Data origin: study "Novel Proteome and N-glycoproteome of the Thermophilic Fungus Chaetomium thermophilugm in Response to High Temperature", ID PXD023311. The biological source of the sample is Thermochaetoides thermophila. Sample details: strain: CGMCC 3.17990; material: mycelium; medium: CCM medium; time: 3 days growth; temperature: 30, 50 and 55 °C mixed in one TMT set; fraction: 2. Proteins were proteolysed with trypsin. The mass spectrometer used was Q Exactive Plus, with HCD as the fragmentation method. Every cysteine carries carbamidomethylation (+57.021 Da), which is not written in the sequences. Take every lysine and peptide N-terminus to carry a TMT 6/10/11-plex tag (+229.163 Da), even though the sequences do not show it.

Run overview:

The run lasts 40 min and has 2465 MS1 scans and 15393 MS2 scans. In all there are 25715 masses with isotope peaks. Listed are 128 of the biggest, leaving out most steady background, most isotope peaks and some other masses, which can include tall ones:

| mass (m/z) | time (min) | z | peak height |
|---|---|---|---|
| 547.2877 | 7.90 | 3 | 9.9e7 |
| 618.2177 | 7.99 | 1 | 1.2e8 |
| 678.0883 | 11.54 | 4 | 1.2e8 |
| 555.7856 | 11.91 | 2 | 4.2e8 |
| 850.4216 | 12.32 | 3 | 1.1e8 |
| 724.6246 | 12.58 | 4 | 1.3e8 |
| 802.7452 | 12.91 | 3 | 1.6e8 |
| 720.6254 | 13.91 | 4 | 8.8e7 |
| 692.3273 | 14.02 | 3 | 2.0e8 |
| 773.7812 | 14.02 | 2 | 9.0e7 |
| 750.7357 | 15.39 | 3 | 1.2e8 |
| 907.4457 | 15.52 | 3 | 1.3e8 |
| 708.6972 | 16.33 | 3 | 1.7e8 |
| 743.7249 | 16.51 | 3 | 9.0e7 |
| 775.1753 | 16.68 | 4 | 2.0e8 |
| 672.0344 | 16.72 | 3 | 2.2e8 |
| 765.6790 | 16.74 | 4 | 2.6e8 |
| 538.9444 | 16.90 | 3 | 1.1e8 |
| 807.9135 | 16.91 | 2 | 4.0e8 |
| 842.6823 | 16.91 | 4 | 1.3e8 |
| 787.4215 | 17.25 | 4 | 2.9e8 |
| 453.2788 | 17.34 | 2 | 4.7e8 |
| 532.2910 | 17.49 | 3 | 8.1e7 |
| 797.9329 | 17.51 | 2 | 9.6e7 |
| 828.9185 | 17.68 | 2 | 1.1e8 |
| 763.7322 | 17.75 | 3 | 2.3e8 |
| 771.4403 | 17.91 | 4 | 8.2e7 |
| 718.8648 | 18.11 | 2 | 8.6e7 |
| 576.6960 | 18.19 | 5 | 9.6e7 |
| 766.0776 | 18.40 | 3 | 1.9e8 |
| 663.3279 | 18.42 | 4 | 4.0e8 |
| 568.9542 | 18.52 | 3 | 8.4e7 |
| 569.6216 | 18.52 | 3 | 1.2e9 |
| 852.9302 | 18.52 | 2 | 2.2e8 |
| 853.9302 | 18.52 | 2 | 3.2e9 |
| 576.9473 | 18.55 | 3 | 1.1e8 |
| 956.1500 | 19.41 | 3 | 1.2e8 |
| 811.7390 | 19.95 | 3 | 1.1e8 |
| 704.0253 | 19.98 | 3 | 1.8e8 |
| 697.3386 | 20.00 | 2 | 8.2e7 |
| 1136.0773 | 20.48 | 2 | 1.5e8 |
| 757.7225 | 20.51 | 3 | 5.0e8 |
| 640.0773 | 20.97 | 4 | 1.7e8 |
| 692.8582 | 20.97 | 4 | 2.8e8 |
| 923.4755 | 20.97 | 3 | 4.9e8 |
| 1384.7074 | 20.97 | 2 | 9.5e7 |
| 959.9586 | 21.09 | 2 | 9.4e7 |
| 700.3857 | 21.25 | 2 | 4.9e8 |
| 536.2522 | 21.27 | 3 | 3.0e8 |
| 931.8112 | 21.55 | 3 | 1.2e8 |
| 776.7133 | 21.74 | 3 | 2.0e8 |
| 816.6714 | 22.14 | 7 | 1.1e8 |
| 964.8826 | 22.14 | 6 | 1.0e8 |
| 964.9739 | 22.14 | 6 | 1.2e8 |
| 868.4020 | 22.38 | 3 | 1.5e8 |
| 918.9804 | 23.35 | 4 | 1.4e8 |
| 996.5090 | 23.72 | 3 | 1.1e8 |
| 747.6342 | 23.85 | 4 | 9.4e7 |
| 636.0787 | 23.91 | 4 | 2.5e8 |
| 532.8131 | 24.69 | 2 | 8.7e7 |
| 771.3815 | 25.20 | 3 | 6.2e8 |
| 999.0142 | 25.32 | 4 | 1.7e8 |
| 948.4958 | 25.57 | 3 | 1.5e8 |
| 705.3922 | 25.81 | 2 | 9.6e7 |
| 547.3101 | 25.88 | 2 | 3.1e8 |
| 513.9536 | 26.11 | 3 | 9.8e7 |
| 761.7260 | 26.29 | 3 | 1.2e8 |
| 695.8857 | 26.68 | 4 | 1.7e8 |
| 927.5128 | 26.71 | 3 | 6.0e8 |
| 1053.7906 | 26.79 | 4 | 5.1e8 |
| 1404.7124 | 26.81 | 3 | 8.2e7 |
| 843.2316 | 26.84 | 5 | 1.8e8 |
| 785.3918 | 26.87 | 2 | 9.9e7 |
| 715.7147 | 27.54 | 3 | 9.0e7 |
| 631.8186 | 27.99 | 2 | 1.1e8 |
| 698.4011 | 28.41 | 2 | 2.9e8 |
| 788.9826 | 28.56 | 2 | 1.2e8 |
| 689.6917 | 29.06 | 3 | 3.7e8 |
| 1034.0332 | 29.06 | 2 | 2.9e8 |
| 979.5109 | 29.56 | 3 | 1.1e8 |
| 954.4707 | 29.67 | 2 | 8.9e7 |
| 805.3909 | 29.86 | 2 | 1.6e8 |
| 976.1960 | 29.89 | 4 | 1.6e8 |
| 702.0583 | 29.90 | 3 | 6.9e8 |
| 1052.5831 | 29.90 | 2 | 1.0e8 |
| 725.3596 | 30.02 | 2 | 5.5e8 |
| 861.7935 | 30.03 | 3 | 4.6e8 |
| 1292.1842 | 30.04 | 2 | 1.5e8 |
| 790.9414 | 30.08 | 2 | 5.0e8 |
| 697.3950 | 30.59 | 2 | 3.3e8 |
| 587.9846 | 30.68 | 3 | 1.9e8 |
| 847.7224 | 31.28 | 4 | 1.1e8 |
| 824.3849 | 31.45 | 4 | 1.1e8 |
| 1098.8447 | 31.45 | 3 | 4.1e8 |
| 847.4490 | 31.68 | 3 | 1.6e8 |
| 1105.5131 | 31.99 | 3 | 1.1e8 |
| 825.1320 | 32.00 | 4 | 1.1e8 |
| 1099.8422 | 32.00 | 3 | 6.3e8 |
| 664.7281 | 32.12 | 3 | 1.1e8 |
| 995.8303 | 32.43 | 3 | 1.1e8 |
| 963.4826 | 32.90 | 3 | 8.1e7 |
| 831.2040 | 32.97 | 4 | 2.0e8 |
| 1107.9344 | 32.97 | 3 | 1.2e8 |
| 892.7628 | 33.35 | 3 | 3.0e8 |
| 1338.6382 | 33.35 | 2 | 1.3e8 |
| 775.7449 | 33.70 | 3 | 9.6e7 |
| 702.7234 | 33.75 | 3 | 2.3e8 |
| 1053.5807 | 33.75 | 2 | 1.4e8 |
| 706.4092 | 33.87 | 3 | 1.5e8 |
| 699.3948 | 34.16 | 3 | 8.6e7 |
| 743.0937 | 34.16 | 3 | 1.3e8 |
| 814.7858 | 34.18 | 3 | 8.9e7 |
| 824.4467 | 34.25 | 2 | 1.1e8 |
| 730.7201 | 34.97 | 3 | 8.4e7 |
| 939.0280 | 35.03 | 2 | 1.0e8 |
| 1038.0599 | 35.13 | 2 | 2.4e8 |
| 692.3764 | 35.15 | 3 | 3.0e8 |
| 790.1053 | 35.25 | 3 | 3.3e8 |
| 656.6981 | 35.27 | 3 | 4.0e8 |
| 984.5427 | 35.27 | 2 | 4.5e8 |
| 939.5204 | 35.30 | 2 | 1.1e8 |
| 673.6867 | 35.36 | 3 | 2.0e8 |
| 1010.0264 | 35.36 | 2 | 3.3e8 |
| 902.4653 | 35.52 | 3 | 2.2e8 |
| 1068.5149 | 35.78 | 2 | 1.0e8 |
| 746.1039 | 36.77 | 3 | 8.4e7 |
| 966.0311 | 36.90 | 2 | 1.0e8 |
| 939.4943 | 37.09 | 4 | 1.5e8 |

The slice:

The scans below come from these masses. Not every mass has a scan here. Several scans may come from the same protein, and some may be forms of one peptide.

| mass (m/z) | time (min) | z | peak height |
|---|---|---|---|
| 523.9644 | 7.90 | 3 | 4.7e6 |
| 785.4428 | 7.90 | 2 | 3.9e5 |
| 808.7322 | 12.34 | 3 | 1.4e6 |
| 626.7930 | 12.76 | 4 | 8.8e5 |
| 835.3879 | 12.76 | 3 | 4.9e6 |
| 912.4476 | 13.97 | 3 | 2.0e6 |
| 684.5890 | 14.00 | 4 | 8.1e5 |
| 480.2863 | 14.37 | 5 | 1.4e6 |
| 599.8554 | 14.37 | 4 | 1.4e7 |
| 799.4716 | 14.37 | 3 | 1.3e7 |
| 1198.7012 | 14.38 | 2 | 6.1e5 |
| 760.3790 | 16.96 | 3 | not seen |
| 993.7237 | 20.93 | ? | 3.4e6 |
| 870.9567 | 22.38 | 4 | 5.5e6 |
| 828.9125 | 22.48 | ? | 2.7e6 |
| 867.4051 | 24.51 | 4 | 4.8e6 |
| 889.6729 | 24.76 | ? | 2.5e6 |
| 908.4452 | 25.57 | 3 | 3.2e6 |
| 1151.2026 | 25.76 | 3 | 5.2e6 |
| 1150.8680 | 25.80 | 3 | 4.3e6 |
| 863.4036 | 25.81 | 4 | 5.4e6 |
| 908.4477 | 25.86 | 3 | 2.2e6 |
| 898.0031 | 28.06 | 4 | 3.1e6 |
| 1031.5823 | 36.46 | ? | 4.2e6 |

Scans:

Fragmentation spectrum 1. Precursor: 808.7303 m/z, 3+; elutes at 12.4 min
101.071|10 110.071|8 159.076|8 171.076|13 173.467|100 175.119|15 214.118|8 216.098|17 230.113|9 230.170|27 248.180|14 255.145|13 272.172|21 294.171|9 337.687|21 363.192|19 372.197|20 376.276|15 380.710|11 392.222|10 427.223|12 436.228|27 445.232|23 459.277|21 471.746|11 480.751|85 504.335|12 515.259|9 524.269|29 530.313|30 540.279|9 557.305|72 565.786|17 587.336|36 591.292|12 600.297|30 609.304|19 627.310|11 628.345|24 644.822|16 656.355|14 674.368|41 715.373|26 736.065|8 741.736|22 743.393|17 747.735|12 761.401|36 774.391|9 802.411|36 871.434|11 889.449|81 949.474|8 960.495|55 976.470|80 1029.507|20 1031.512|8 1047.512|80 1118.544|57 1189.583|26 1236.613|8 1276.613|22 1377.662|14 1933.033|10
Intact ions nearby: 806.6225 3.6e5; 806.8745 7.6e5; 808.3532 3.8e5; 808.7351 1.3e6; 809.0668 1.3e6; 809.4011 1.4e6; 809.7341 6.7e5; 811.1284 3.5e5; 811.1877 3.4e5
Matches:
#1 SAAAGSSQASTSAAASSSSAPTSPR 99%
From: Putative 1,3-beta-glucan protein (CTHT_0061940, G0SE02, Chaetomium thermophilum)
Fragment annotation: 889.45 b8; 976.47 y10; 557.31 y5; 1118.54 y12; 960.50 b9; 674.37 b6; 587.34 b5; 802.41 y8; 761.40 b7; 530.31 b4; 230.17 whole tag; 1189.58 y13; 715.37 y7; 628.35 y6; 1276.61 y14; 272.17 y2; 459.28 b3; 1029.51 b10-H2O; 216.10 SQ internal; 743.39 b7-H2O; 175.12 y1; 656.36 b6-H2O; 255.15 y2-NH3; 101.07 imm(Q); 230.11 SAA internal; 540.28 y5-NH3; 214.12 AAA internal; 159.08 AS internal

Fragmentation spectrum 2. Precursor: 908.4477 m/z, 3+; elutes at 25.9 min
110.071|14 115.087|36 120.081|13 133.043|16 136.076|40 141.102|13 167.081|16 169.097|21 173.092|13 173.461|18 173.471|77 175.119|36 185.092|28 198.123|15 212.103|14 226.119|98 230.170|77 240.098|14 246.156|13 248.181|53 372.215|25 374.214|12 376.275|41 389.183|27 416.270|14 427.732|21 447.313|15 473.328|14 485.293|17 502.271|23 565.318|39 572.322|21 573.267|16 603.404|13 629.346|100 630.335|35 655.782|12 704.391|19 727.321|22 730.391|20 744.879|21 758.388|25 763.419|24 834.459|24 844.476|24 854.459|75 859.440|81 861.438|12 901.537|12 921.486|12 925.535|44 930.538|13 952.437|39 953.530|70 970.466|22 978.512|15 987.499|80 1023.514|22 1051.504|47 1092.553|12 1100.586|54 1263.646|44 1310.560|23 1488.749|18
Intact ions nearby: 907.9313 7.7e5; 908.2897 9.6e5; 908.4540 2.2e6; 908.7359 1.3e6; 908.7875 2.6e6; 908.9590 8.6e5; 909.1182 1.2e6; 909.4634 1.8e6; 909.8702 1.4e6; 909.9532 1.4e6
Matches:
#1 SVS[+79.9663]SGPQVPSPQYLQTQQQQAR 65%
#2 SVSS[+79.9663]GPQVPSPQYLQTQQQQAR 30%
Too few site-determining ions to place the modification firmly.
From: RHO1 GDP-GTP exchange protein 1-like protein (CTHT_0008080, G0RZY6, Chaetomium thermophilum)
Fragment annotation under the best match: 629.35 b5-H3PO4; 226.12 PQ internal; 859.44 y7; 987.50 y8; 230.17 whole tag; 854.46 b7-H3PO4; 953.53 b8-H3PO4; 1100.59 y9; 1051.50 b8; 1263.65 y10; 136.08 imm(Y); 952.44 b7; 175.12 y1; 630.34 y5; 185.09 PS internal; 389.18 PQY internal; 758.39 y6; 502.27 y4; 727.32 b5; 970.47 y8-NH3; 572.32 b4-H3PO4; 744.88 y12^2; 1488.75 y12; 485.29 b3-H3PO4; 573.27 PSPQY internal; 167.08 PS-H2O internal; 198.12 PQ-CO internal; 416.27 b2; 246.16 y2; 374.21 y3

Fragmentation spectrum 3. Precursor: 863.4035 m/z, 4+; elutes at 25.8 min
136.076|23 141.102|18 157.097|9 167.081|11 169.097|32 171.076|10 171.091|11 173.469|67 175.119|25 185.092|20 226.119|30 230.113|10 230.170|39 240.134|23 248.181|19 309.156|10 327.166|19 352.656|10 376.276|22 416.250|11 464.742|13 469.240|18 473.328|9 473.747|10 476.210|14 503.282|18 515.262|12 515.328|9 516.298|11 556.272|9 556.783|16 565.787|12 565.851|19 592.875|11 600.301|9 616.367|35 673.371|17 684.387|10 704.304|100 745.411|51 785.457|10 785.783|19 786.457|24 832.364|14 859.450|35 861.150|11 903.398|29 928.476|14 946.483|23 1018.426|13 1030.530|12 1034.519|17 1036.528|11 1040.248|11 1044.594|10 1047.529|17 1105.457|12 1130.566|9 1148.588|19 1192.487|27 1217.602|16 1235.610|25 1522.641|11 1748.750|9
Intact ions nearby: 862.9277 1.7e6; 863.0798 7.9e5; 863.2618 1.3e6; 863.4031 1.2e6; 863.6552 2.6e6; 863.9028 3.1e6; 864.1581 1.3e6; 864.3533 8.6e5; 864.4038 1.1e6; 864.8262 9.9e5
Matches:
#1 WSIENSTTSPAATQPQTTQSSDAQPMGEDR 99%
From: Putative nucleotide exchange factor (CTHT_0062080, G0SE16, Chaetomium thermophilum)
Fragment annotation: 704.30 y6; 745.41 b4; 230.17 whole tag; 616.37 b3; 859.45 b5; 169.10 PA internal; 226.12 QP internal; 903.40 y8; 1192.49 y11; 175.12 y1; 1235.61 b9; 946.48 b6; 240.13 PAA internal; 185.09 SP internal; 327.17 TQP internal; 1148.59 b8; 469.24 PAATQ internal; 503.28 b2; 141.10 PA-CO internal; 1047.53 b7; 1217.60 b9-H2O; 476.21 y4; 832.36 y7; 928.48 b6-H2O; 1018.43 y9; 1105.46 y10; 416.25 b1; 167.08 SP-H2O internal; 1522.64 y14; 230.11 TQ internal; 352.66 y6^2; 309.16 TQP-H2O internal; 1130.57 b8-H2O; 556.27 PQTTQ internal; 157.10 SP-CO internal

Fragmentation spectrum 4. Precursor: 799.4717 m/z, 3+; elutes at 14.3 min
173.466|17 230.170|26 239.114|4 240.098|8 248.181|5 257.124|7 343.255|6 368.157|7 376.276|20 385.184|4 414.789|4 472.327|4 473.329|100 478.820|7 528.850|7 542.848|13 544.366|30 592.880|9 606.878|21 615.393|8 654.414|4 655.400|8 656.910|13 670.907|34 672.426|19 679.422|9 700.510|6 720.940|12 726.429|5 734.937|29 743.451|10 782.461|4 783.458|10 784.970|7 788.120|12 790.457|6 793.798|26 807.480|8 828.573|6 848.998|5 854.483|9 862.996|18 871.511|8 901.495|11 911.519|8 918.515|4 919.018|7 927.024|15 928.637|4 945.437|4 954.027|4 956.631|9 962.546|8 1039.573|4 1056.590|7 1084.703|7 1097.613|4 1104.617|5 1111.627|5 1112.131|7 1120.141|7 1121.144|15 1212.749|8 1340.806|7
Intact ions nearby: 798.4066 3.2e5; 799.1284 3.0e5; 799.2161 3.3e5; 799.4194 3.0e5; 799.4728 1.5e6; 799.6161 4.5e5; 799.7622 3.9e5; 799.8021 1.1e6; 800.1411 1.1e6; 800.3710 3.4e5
Matches:
#1 LKQQQQQQQQQAPK 99%
From: Valine--tRNA ligase, mitochondrial (CTHT_0011860, G0S102, Chaetomium thermophilum)
Fragment annotation: 473.33 y2; 670.91 b7^2; 544.37 y3; 734.94 b8^2; 793.80 precursor-NH3^3; 230.17 whole tag; 606.88 b6^2; 376.28 y1; 672.43 y4; 863.00 b10^2; 927.02 b11^2; 542.85 b5^2; 783.46 y5-NH3; 854.48 b10-NH3^2; 956.63 b4; 655.40 y4-NH3; 911.52 y6-NH3; 1212.75 b6; 962.55 b12^2; 919.02 b11-NH3^2 M+1; 1340.81 b7; 257.12 QQ internal; 478.82 b4^2; 700.51 b2; 790.46 b9-NH3^2; 343.26 b1; 828.57 b3; 726.43 b8-NH3^2; 918.52 b11-NH3^2; 385.18 QQQ internal; 414.79 b3^2; 1039.57 y7-NH3; 954.03 b12-NH3^2; 654.41 y4-H2O; 928.64 a4

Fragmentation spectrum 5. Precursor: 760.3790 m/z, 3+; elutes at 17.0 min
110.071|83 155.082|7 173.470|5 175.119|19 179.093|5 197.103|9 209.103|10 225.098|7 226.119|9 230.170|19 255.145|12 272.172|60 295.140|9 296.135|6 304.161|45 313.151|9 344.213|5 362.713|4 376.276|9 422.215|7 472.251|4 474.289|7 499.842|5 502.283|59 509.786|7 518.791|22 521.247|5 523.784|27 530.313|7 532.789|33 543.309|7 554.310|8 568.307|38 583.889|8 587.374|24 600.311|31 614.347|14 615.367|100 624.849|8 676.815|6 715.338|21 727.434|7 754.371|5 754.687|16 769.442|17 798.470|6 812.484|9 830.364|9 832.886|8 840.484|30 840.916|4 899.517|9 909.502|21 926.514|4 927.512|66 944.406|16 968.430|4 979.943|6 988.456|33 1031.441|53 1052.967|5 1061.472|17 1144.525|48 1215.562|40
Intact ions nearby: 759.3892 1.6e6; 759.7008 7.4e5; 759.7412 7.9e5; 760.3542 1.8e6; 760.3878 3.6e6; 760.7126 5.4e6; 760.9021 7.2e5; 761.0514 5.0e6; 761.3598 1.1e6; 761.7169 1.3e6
Matches:
#1 SGQIPGASHALSNDDQAEPR 99%
From: Hydrolase-like protein (CTHT_0039780, G0S4D4, Chaetomium thermophilum)
Fragment annotation: 615.37 b4; 110.07 imm(H); 927.51 b8; 272.17 y2; 502.28 b3; 1031.44 y9; 1144.53 y10; 1215.56 y11; 568.31 b10^2; 532.79 b9^2; 600.31 y5; 840.48 b7; 523.78 b9-H2O^2; 587.37 a4; 715.34 y6; 909.50 b8-H2O; 175.12 y1; 230.17 whole tag; 769.44 b6; 944.41 y8; 255.15 y2-NH3; 209.10 HA internal; 226.12 PGA internal; 313.15 PGAS internal; 899.52 a8; 812.48 a7; 830.36 y7; 197.10 SH-CO internal; 832.89 y16^2; 624.85 b11^2; 155.08 PG internal; 225.10 SH internal; 474.29 a3; 676.82 y12^2; 296.14 ASH internal; 521.25 PGASHA internal; 754.37 precursor-H2O^3; 472.25 y4

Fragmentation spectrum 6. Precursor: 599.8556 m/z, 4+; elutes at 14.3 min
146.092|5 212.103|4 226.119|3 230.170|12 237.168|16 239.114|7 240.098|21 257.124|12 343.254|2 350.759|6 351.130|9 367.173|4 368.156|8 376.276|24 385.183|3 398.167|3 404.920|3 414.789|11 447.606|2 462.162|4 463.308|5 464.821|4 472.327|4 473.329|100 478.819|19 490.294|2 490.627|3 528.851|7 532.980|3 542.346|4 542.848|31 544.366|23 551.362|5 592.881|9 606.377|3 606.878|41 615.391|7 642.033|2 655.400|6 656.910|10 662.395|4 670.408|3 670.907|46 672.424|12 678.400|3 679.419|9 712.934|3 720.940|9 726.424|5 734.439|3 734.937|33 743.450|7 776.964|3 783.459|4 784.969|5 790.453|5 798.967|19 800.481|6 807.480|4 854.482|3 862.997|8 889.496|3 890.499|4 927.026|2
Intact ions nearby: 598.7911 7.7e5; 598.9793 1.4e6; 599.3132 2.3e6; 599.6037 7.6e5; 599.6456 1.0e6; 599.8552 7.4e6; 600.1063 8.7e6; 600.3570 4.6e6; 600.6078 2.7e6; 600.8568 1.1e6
Same neutral mass as scan 4, at another charge and at about the same time. Shared peaks include scan 4's b7^2, b8^2, b10^2, b11^2, y1, y2, y3 and y4.
Matches:
#1 LKQQQQQQQQQAPK 99%
From: Valine--tRNA ligase, mitochondrial (CTHT_0011860, G0S102, Chaetomium thermophilum)
Fragment annotation: 473.33 y2; 670.91 b7^2; 606.88 b6^2; 734.94 b8^2; 542.85 b5^2; 376.28 y1; 544.37 y3; 798.97 b9^2; 478.82 b4^2; 237.17 y2^2; 672.42 y4; 257.12 QQ internal; 230.17 whole tag; 414.79 b3^2; 863.00 b10^2; 350.76 b2^2; 800.48 y5; 655.40 y4-NH3; 790.45 b9-NH3^2; 726.42 b8-NH3^2; 662.40 b7-NH3^2; 783.46 y5-NH3; 385.18 QQQ internal; 854.48 b10-NH3^2; 927.03 b11^2; 343.25 b1

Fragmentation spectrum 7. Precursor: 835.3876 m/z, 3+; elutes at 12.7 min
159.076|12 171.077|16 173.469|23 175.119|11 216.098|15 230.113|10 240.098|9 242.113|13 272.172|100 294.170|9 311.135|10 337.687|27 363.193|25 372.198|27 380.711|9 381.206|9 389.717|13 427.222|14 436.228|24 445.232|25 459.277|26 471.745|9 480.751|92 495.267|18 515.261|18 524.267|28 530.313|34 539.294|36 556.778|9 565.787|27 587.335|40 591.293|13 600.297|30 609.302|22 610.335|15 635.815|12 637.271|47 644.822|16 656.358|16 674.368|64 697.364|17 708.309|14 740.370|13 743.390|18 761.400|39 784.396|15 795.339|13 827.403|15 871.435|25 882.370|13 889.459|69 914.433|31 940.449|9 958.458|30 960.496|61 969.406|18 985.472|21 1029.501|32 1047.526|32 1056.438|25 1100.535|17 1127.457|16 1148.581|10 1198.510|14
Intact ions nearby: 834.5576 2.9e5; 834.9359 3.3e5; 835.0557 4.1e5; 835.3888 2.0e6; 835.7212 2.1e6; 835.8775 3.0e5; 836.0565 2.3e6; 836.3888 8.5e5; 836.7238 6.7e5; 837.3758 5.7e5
Against scan 1, the neutral mass is about 79.97 Da heavier. Recurring here: that scan's b4, b5, b6, b7, b8, b9, y1 and y2. Moved by the same mass: scan 1's y5 to 637.27, y6 to 708.31, y7 to 795.34, y8 to 882.37, y10 to 1056.44.
Matches:
#1 SAAAGSSQASTSAAASSSSAPTS[+79.9663]PR 95%
From: Putative 1,3-beta-glucan protein (CTHT_0061940, G0SE02, Chaetomium thermophilum)
Fragment annotation: 272.17 y2; 889.46 b8; 674.37 b6; 960.50 b9; 637.27 y5; 587.34 b5; 761.40 b7; 539.29 y5-H3PO4; 530.31 b4; 1047.53 b10; 958.46 y10-H3PO4; 459.28 b3; 1056.44 y10; 743.39 b7-H2O; 969.41 y9; 697.36 y7-H3PO4; 1100.54 y12-H3PO4; 656.36 b6-H2O; 216.10 SQ internal; 610.34 y6-H3PO4; 784.40 y8-H3PO4; 708.31 y6; 1198.51 y12; 882.37 y8; 795.34 y7; 159.08 AS internal; 175.12 y1; 1148.58 b11; 230.11 SAA internal

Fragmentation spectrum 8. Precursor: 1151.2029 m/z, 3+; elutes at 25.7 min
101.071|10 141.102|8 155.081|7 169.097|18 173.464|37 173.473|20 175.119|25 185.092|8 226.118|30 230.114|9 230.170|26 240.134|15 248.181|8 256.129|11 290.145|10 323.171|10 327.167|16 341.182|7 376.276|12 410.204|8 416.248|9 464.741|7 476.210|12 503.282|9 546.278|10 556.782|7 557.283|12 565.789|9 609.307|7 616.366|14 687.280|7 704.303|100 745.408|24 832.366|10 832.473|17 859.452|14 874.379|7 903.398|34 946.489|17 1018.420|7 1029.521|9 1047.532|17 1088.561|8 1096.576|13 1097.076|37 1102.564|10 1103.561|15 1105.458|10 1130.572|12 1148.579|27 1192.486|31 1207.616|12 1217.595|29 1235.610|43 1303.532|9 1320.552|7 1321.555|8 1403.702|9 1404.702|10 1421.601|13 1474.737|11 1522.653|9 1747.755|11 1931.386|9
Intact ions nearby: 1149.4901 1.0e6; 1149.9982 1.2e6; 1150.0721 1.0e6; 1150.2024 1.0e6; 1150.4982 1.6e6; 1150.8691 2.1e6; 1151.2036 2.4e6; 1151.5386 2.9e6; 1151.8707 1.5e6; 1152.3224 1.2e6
Matches:
#1 WSIENSTTSPAATQPQTTQSSDAQPMGEDR as its M+1 isotope 99%
From: Putative nucleotide exchange factor (CTHT_0062080, G0SE16, Chaetomium thermophilum)
Fragment annotation: 704.30 y6; 1235.61 b9; 903.40 y8; 1192.49 y11; 226.12 QP internal; 1217.60 b9-H2O; 1148.58 b8; 230.17 whole tag; 175.12 y1; 745.41 b4; 169.10 PA internal; 946.49 b6; 1047.53 b7; 327.17 TQP internal; 240.13 PAA internal; 859.45 b5; 616.37 b3; 1421.60 y13; 1130.57 b8-H2O; 1207.62 a9; 476.21 y4; 1474.74 b12; 256.13 SPA internal; 1747.76 y16; 290.15 y2; 1404.70 b11 M+1; 1105.46 y10; 832.37 y7; 101.07 imm(Q); 1522.65 y14; 1029.52 b7-H2O; 503.28 b2; 1403.70 b11; 416.25 b1; 230.11 TQ internal; 1303.53 y12-NH3; 1321.56 y12 M+1; 185.09 SP internal; 141.10 PA-CO internal; 341.18 PAAT internal; 687.28 y6-NH3; 1018.42 y9; 1320.55 y12; 874.38 y16^2

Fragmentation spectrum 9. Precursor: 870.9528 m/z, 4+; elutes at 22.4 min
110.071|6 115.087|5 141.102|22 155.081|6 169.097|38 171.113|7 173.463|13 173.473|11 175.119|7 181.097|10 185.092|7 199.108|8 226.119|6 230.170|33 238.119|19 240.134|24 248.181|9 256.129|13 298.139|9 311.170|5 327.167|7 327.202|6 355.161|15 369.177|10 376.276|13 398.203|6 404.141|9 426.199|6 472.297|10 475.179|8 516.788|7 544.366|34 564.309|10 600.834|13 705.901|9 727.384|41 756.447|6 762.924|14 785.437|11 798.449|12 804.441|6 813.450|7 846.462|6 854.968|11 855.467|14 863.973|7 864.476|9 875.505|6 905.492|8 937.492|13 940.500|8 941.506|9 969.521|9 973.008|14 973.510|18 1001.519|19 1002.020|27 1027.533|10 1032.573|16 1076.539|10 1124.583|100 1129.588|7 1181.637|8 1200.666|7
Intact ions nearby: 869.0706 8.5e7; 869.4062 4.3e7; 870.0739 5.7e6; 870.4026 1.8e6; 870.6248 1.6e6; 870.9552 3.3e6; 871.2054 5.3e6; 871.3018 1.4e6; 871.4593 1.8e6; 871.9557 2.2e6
Matches:
#1 IEPGTAPHPAPLNTTM[+15.9949]AGPTGVPSAAAPAQNAAR as its M+1 isotope 90%
From: Transcription initiation factor TFIID subunit 12 domain-containing protein (CTHT_0016500, G0S2A1, Chaetomium thermophilum)
Fragment annotation: 1124.58 y12; 727.38 y7; 169.10 AP internal; 230.17 whole tag; 1002.02 b18^2 M+1; 240.13 AAP internal; 141.10 AP-CO internal; 238.12 PGT-H2O internal; 1001.52 b18^2; 973.51 b17^2 M+1; 1032.57 b8; 762.92 b13^2; 855.47 b15-NH3^2; 973.01 b17^2; 600.83 b10^2; 256.13 PGT internal; 937.49 b16^2; 798.45 b6; 854.97 b15-H2O^2; 472.30 b2; 181.10 PT-H2O internal; 1027.53 y11; 941.51 y10 M+1; 705.90 b12^2; 864.48 b15^2 M+1; 940.50 y10; 199.11 PT internal; 327.17 PGTA internal; 175.12 y1; 171.11 PT-CO internal; 863.97 b15^2; 1200.67 b10; 813.45 b14^2; 185.09 PS internal; 516.79 b8^2; 398.20 PSAAA internal; 110.07 imm(H); 804.44 b14-H2O^2; 226.12 AGP internal; 155.08 PG internal; 311.17 AAAP internal

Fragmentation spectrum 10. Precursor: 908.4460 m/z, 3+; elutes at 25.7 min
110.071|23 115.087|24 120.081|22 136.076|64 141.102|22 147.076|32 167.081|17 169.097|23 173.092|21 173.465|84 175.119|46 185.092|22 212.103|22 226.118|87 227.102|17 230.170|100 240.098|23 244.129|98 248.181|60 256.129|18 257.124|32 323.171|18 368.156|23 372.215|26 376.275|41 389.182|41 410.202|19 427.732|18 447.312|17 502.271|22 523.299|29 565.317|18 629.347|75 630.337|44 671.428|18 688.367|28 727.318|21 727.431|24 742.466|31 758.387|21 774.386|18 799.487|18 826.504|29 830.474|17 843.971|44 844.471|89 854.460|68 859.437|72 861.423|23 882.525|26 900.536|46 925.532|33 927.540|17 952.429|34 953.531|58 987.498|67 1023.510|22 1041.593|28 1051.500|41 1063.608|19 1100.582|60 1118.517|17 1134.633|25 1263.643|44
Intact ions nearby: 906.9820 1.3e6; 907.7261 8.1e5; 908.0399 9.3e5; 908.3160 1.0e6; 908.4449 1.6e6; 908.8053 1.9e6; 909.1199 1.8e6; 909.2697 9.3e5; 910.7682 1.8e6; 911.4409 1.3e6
Matches:
#1 SVSS[+79.9663]GPQVPSPQYLQTQQQQAR 45%
#2 SVS[+79.9663]SGPQVPSPQYLQTQQQQAR 40%
#3 S[+79.9663]VSSGPQVPSPQYLQTQQQQAR 10%
Too few site-determining ions to place the modification firmly.
From: RHO1 GDP-GTP exchange protein 1-like protein (CTHT_0008080, G0RZY6, Chaetomium thermophilum)
Fragment annotation under the best match: 230.17 whole tag; 629.35 b5-H3PO4; 859.44 y7; 854.46 b7-H3PO4; 987.50 y8; 136.08 imm(Y); 1100.58 y9; 953.53 b8-H3PO4; 175.12 y1; 630.34 y5; 1263.64 y10; 1051.50 b8; 389.18 PQY internal; 952.43 b7; 502.27 y4; 1023.51 a8; 727.32 b5; 758.39 y6; 410.20 PSPQ internal

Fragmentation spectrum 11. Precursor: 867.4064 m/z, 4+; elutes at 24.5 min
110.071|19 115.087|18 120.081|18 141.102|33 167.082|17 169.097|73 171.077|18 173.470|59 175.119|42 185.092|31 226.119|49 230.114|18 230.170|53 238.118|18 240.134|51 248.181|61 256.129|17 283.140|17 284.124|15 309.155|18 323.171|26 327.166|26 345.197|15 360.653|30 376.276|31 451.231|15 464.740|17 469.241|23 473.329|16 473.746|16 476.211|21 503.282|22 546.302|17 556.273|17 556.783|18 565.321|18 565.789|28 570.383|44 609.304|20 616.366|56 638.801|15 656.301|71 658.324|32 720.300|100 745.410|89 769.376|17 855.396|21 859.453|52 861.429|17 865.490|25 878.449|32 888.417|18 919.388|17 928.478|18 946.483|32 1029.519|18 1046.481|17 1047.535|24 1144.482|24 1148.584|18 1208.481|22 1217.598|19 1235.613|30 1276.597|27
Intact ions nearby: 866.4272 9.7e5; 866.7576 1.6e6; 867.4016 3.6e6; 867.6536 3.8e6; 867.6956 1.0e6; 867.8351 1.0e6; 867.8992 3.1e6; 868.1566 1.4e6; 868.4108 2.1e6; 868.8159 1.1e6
Compared with scan 3, the neutral mass is about 16.01 Da heavier. The peaks in common include that scan's b4, b5, b6, b7, b8, b9, y1 and y4. Moved by the same mass, divided by the ion's charge: scan 3's y6 to 720.30, y6^2 to 360.65, y8 to 919.39, y11 to 1208.48.
Matches:
#1 WSIENSTTSPAATQPQTTQSSDAQPM[+15.9949]GEDR 90%
From: Putative nucleotide exchange factor (CTHT_0062080, G0SE16, Chaetomium thermophilum)
Fragment annotation: 720.30 y6; 745.41 b4; 656.30 y6-CH4SO; 616.37 b3; 230.17 whole tag; 859.45 b5; 240.13 PAA internal; 175.12 y1; 946.48 b6; 360.65 y6^2; 1235.61 b9; 327.17 TQP internal; 1047.54 b7; 1144.48 y11-CH4SO; 469.24 PAATQ internal; 1208.48 y11; 503.28 b2; 476.21 y4; 855.40 y8-CH4SO; 1217.60 b9-H2O; 238.12 SPA-H2O internal; 1029.52 b7-H2O; 309.16 TQP-H2O internal; 1148.58 b8; 928.48 b6-H2O; 256.13 SPA internal; 919.39 y8; 556.27 PQTTQ internal

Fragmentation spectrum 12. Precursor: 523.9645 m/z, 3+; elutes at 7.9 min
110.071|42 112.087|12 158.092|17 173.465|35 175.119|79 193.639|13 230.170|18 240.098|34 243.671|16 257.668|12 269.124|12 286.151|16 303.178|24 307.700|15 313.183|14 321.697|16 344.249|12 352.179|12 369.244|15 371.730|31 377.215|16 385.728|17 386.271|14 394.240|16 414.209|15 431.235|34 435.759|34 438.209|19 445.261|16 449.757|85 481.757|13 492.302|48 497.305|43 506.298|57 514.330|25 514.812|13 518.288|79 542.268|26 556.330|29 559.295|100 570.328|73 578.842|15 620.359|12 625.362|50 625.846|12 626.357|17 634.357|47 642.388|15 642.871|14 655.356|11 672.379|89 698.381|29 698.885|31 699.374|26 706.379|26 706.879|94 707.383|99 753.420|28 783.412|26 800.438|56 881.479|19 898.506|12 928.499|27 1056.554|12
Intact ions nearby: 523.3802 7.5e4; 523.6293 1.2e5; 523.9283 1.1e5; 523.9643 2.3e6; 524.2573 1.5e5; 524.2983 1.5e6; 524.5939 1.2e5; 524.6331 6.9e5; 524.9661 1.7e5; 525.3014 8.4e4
Matches:
#1 RQQQQLQQQR 99%
From: Transcription initiation factor TFIID subunit 12 domain-containing protein (CTHT_0016500, G0S2A1, Chaetomium thermophilum)
Fragment annotation: 559.30 y4; 672.38 y5; 449.76 b5^2; 175.12 y1; 518.29 precursor-NH3^3; 570.33 b7^2; 506.30 b6^2; 800.44 y6; 625.36 b3-NH3; 634.36 b8^2; 497.31 b2-NH3; 431.24 y3; 698.89 b9^2 M+1; 698.38 b9^2; 753.42 b4-NH3; 928.50 y7; 542.27 y4-NH3; 783.41 y6-NH3; 514.33 b2; 303.18 y2; 881.48 b5-NH3; 230.17 whole tag; 385.73 b4^2; 158.09 y1-NH3; 286.15 y2-NH3; 321.70 b3^2; 377.22 b4-NH3^2; 642.39 b3; 414.21 y3-NH3; 313.18 b3-NH3^2; 386.27 b1; 193.64 b1^2; 257.67 b2^2; 112.09 imm(R-NH3); 898.51 b5; 625.85 b8-NH3^2; 1056.55 y8; 655.36 y5-NH3

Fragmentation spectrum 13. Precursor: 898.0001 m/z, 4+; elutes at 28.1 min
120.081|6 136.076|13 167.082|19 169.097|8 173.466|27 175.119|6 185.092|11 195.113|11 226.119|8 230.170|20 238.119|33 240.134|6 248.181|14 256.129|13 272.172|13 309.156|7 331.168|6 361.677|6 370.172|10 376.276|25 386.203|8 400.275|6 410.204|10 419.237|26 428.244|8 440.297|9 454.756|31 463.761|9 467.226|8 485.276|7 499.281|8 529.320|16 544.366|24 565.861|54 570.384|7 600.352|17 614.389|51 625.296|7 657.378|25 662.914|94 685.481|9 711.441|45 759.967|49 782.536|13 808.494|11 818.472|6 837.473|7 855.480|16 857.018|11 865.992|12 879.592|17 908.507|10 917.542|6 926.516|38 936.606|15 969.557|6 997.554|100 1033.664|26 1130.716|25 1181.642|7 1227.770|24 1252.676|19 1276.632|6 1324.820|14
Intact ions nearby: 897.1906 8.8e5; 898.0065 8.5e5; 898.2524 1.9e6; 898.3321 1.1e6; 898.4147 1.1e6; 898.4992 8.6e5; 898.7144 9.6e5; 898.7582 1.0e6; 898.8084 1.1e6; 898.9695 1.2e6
Matches:
#1 AVEAGPTAAPSAPSAPSGGAPPPPPPPPGPPPVLK 99%
From: Adenylyl cyclase-associated protein (CTHT_0034130, G0S645, Chaetomium thermophilum)
Fragment annotation: 997.55 b9; 662.91 y11^2; 565.86 y9^2; 614.39 y10^2; 759.97 y13^2; 711.44 y12^2; 926.52 b8; 238.12 GPT-H2O internal; 1033.66 y8; 376.28 y1; 657.38 b5; 1130.72 y9; 1227.77 y10; 230.17 whole tag; 167.08 PS-H2O internal; 1252.68 b12; 600.35 b4; 879.59 y6; 529.32 b3; 855.48 b7; 936.61 y7; 1324.82 y11; 782.54 y5; 256.13 GPT internal; 195.11 PP internal; 857.02 y15^2; 808.49 y14^2; 185.09 PS internal; 908.51 b8-H2O; 370.17 PSGGA internal; 685.48 y4; 440.30 y6^2; 467.23 PSGGAP internal; 169.10 AP internal; 226.12 AGP internal; 837.47 b7-H2O; 1181.64 b11; 400.28 b2; 969.56 a9; 240.13 AAP internal

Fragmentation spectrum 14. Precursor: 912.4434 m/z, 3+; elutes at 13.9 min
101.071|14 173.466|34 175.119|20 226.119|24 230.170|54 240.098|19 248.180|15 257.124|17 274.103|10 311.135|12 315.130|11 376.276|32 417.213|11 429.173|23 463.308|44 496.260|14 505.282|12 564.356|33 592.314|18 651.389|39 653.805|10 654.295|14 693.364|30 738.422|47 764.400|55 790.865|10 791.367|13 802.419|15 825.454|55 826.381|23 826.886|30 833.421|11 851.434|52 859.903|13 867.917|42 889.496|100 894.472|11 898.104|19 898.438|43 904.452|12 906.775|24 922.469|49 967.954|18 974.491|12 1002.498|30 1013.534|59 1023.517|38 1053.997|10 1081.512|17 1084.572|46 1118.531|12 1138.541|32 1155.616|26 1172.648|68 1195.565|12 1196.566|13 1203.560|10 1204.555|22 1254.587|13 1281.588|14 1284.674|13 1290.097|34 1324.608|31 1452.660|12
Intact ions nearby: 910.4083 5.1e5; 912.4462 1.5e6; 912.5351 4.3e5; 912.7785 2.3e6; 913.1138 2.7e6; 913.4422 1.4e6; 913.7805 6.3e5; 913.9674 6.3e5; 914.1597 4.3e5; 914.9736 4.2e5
Matches:
#1 SSTSTASATN[+0.9840]GEQQAATSSSSTSK 99%
From: Putative finger protein (CTHT_0061720, G0SFE1, Chaetomium thermophilum)
Fragment annotation: 1013.53 y8; 764.40 b6; 825.45 y6; 230.17 whole tag; 851.43 b7; 922.47 b8; 738.42 y5; 1084.57 y9; 463.31 y2; 898.44 y16-H2O^2; 651.39 y4; 1023.52 b9; 564.36 y3; 1138.54 b10; 376.28 y1; 1324.61 b12; 693.36 b5; 1155.62 y10; 906.78 precursor-NH3^3; 592.31 b4; 257.12 QQ internal; 101.07 imm(Q); 1196.57 b11 M+1; 1195.57 b11; 505.28 b3; 904.45 b8-H2O; 1452.66 b13; 833.42 b7-H2O; 894.47 y7-H2O; 315.13 GEQ internal; 274.10 TN[+0.9840]G internal

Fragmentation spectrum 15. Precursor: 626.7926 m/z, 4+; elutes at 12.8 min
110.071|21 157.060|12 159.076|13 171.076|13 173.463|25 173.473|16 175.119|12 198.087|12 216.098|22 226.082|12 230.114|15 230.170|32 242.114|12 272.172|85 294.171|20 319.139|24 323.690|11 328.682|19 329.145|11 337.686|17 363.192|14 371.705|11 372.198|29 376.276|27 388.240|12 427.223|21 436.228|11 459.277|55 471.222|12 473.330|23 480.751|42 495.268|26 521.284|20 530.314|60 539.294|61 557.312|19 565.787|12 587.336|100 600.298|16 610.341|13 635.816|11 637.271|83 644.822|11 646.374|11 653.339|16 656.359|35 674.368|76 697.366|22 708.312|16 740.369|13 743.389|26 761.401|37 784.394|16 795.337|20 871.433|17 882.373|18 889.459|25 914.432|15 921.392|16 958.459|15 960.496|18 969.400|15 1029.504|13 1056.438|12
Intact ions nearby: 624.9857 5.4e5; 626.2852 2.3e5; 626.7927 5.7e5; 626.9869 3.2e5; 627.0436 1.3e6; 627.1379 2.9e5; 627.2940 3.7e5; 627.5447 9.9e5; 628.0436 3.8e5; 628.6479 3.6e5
Same neutral mass as scan 7, in a different charge state and at about the same time. Recurring here: that scan's y1, y2, y5, y6, y7, y8, y9 and y10.
Matches:
#1 SAAAGSSQASTSAAASSSSAPTS[+79.9663]PR 95%
#2 SAAAGSSQASTSAAASSSSAPT[+79.9663]SPR 5%
Too few site-determining ions to place the modification firmly.
From: Putative 1,3-beta-glucan protein (CTHT_0061940, G0SE02, Chaetomium thermophilum)
Fragment annotation under the best match: 587.34 b5; 272.17 y2; 637.27 y5; 674.37 b6; 539.29 y5-H3PO4; 530.31 b4; 459.28 b3; 761.40 b7; 656.36 b6-H2O; 230.17 whole tag; 743.39 b7-H2O; 889.46 b8; 319.14 y5^2; 697.37 y7-H3PO4; 216.10 SQ internal; 795.34 y7; 882.37 y8; 960.50 b9; 784.39 y8-H3PO4; 708.31 y6; 969.40 y9; 230.11 SAA internal; 958.46 y10-H3PO4; 159.08 AS internal; 388.24 b2; 175.12 y1; 1056.44 y10; 198.09 SQ-H2O internal; 646.37 a6

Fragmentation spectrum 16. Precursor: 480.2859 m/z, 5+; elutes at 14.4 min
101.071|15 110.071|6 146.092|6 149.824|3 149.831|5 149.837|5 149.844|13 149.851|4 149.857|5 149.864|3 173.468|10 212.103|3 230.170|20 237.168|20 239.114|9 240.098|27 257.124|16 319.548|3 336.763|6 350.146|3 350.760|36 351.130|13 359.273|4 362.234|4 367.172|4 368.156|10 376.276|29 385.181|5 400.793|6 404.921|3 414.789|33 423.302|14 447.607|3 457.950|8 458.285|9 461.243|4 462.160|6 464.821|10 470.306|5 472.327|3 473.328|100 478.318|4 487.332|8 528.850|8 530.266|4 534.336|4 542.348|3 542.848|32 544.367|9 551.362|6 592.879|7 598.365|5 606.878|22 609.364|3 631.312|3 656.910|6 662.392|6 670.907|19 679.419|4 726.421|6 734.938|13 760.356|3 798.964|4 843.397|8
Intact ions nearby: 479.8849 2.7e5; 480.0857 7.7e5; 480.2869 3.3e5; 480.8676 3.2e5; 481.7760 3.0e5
Matches:
#1 LKQQQQQQQQQAPK as its M+1 isotope 98%
From: Valine--tRNA ligase, mitochondrial (CTHT_0011860, G0S102, Chaetomium thermophilum)
Fragment annotation: 473.33 y2; 350.76 b2^2; 414.79 b3^2; 542.85 b5^2; 376.28 y1; 606.88 b6^2; 230.17 whole tag; 237.17 y2^2; 670.91 b7^2; 257.12 QQ internal; 101.07 imm(Q); 734.94 b8^2; 544.37 y3; 726.42 b8-NH3^2; 662.39 b7-NH3^2; 470.31 b4-NH3^2; 598.37 b6-NH3^2; 385.18 QQQ internal; 534.34 b5-NH3^2; 798.96 b9^2

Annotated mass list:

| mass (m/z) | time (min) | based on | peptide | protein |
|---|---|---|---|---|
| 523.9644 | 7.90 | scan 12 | RQQQQLQQQR | Transcription initiation factor TFIID subunit 12 domain-containing protein (G0S2A1) |
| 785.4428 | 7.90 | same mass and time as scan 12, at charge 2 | RQQQQLQQQR | Transcription initiation factor TFIID subunit 12 domain-containing protein (G0S2A1) |
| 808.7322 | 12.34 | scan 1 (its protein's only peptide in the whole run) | SAAAGSSQASTSAAASSSSAPTSPR | Putative 1,3-beta-glucan protein (G0SE02) (rests on one peptide) |
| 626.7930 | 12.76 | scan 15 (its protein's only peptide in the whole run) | SAAAGSSQASTSAAASSSSAPTS[+79.9663]PR (site uncertain) | Putative 1,3-beta-glucan protein (G0SE02) (rests on one peptide) |
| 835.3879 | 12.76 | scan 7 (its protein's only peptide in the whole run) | SAAAGSSQASTSAAASSSSAPTS[+79.9663]PR | Putative 1,3-beta-glucan protein (G0SE02) (rests on one peptide) |
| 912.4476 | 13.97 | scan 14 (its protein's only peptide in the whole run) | SSTSTASATN[+0.9840]GEQQAATSSSSTSK | Putative finger protein (G0SFE1) (rests on one peptide) |
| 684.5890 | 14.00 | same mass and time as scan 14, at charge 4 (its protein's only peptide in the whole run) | SSTSTASATN[+0.9840]GEQQAATSSSSTSK | Putative finger protein (G0SFE1) (rests on one peptide) |
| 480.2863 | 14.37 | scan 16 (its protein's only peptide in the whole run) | LKQQQQQQQQQAPK as its M+1 isotope | Valine--tRNA ligase, mitochondrial (G0S102) (rests on one peptide) |
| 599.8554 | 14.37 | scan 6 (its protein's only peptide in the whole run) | LKQQQQQQQQQAPK | Valine--tRNA ligase, mitochondrial (G0S102) (rests on one peptide) |
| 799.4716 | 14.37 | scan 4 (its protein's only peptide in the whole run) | LKQQQQQQQQQAPK | Valine--tRNA ligase, mitochondrial (G0S102) (rests on one peptide) |
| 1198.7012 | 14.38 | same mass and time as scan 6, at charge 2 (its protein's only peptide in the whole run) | LKQQQQQQQQQAPK | Valine--tRNA ligase, mitochondrial (G0S102) (rests on one peptide) |
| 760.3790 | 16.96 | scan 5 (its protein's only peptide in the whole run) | SGQIPGASHALSNDDQAEPR | Hydrolase-like protein (G0S4D4) (rests on one peptide) |
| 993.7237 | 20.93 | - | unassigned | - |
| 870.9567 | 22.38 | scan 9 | IEPGTAPHPAPLNTTM[+15.9949]AGPTGVPSAAAPAQNAAR as its M+1 isotope | Transcription initiation factor TFIID subunit 12 domain-containing protein (G0S2A1) |
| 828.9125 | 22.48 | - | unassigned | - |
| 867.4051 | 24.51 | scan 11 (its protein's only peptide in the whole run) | WSIENSTTSPAATQPQTTQSSDAQPM[+15.9949]GEDR | Putative nucleotide exchange factor (G0SE16) (rests on one peptide) |
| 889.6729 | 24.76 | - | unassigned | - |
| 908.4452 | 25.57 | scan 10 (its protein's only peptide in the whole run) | SVSS[+79.9663]GPQVPSPQYLQTQQQQAR (site uncertain) | RHO1 GDP-GTP exchange protein 1-like protein (G0RZY6) (rests on one peptide) |
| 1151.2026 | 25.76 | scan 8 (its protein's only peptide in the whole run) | WSIENSTTSPAATQPQTTQSSDAQPMGEDR as its M+1 isotope | Putative nucleotide exchange factor (G0SE16) (rests on one peptide) |
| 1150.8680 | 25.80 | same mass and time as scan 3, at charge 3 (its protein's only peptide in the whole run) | WSIENSTTSPAATQPQTTQSSDAQPMGEDR | Putative nucleotide exchange factor (G0SE16) (rests on one peptide) |
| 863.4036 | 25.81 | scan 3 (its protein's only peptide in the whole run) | WSIENSTTSPAATQPQTTQSSDAQPMGEDR | Putative nucleotide exchange factor (G0SE16) (rests on one peptide) |
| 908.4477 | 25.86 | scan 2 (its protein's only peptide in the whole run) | SVS[+79.9663]SGPQVPSPQYLQTQQQQAR (site uncertain) | RHO1 GDP-GTP exchange protein 1-like protein (G0RZY6) (rests on one peptide) |
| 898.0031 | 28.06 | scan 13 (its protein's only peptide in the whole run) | AVEAGPTAAPSAPSAPSGGAPPPPPPPPGPPPVLK | Adenylyl cyclase-associated protein (G0S645) (rests on one peptide) |
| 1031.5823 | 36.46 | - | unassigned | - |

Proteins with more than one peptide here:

- Scans 9 and 12: 2 peptides of Transcription initiation factor TFIID subunit 12 domain-containing protein (CTHT_0016500, G0S2A1, Chaetomium thermophilum). These scans cover residues 108-117 and 477-510 of its 770 residues.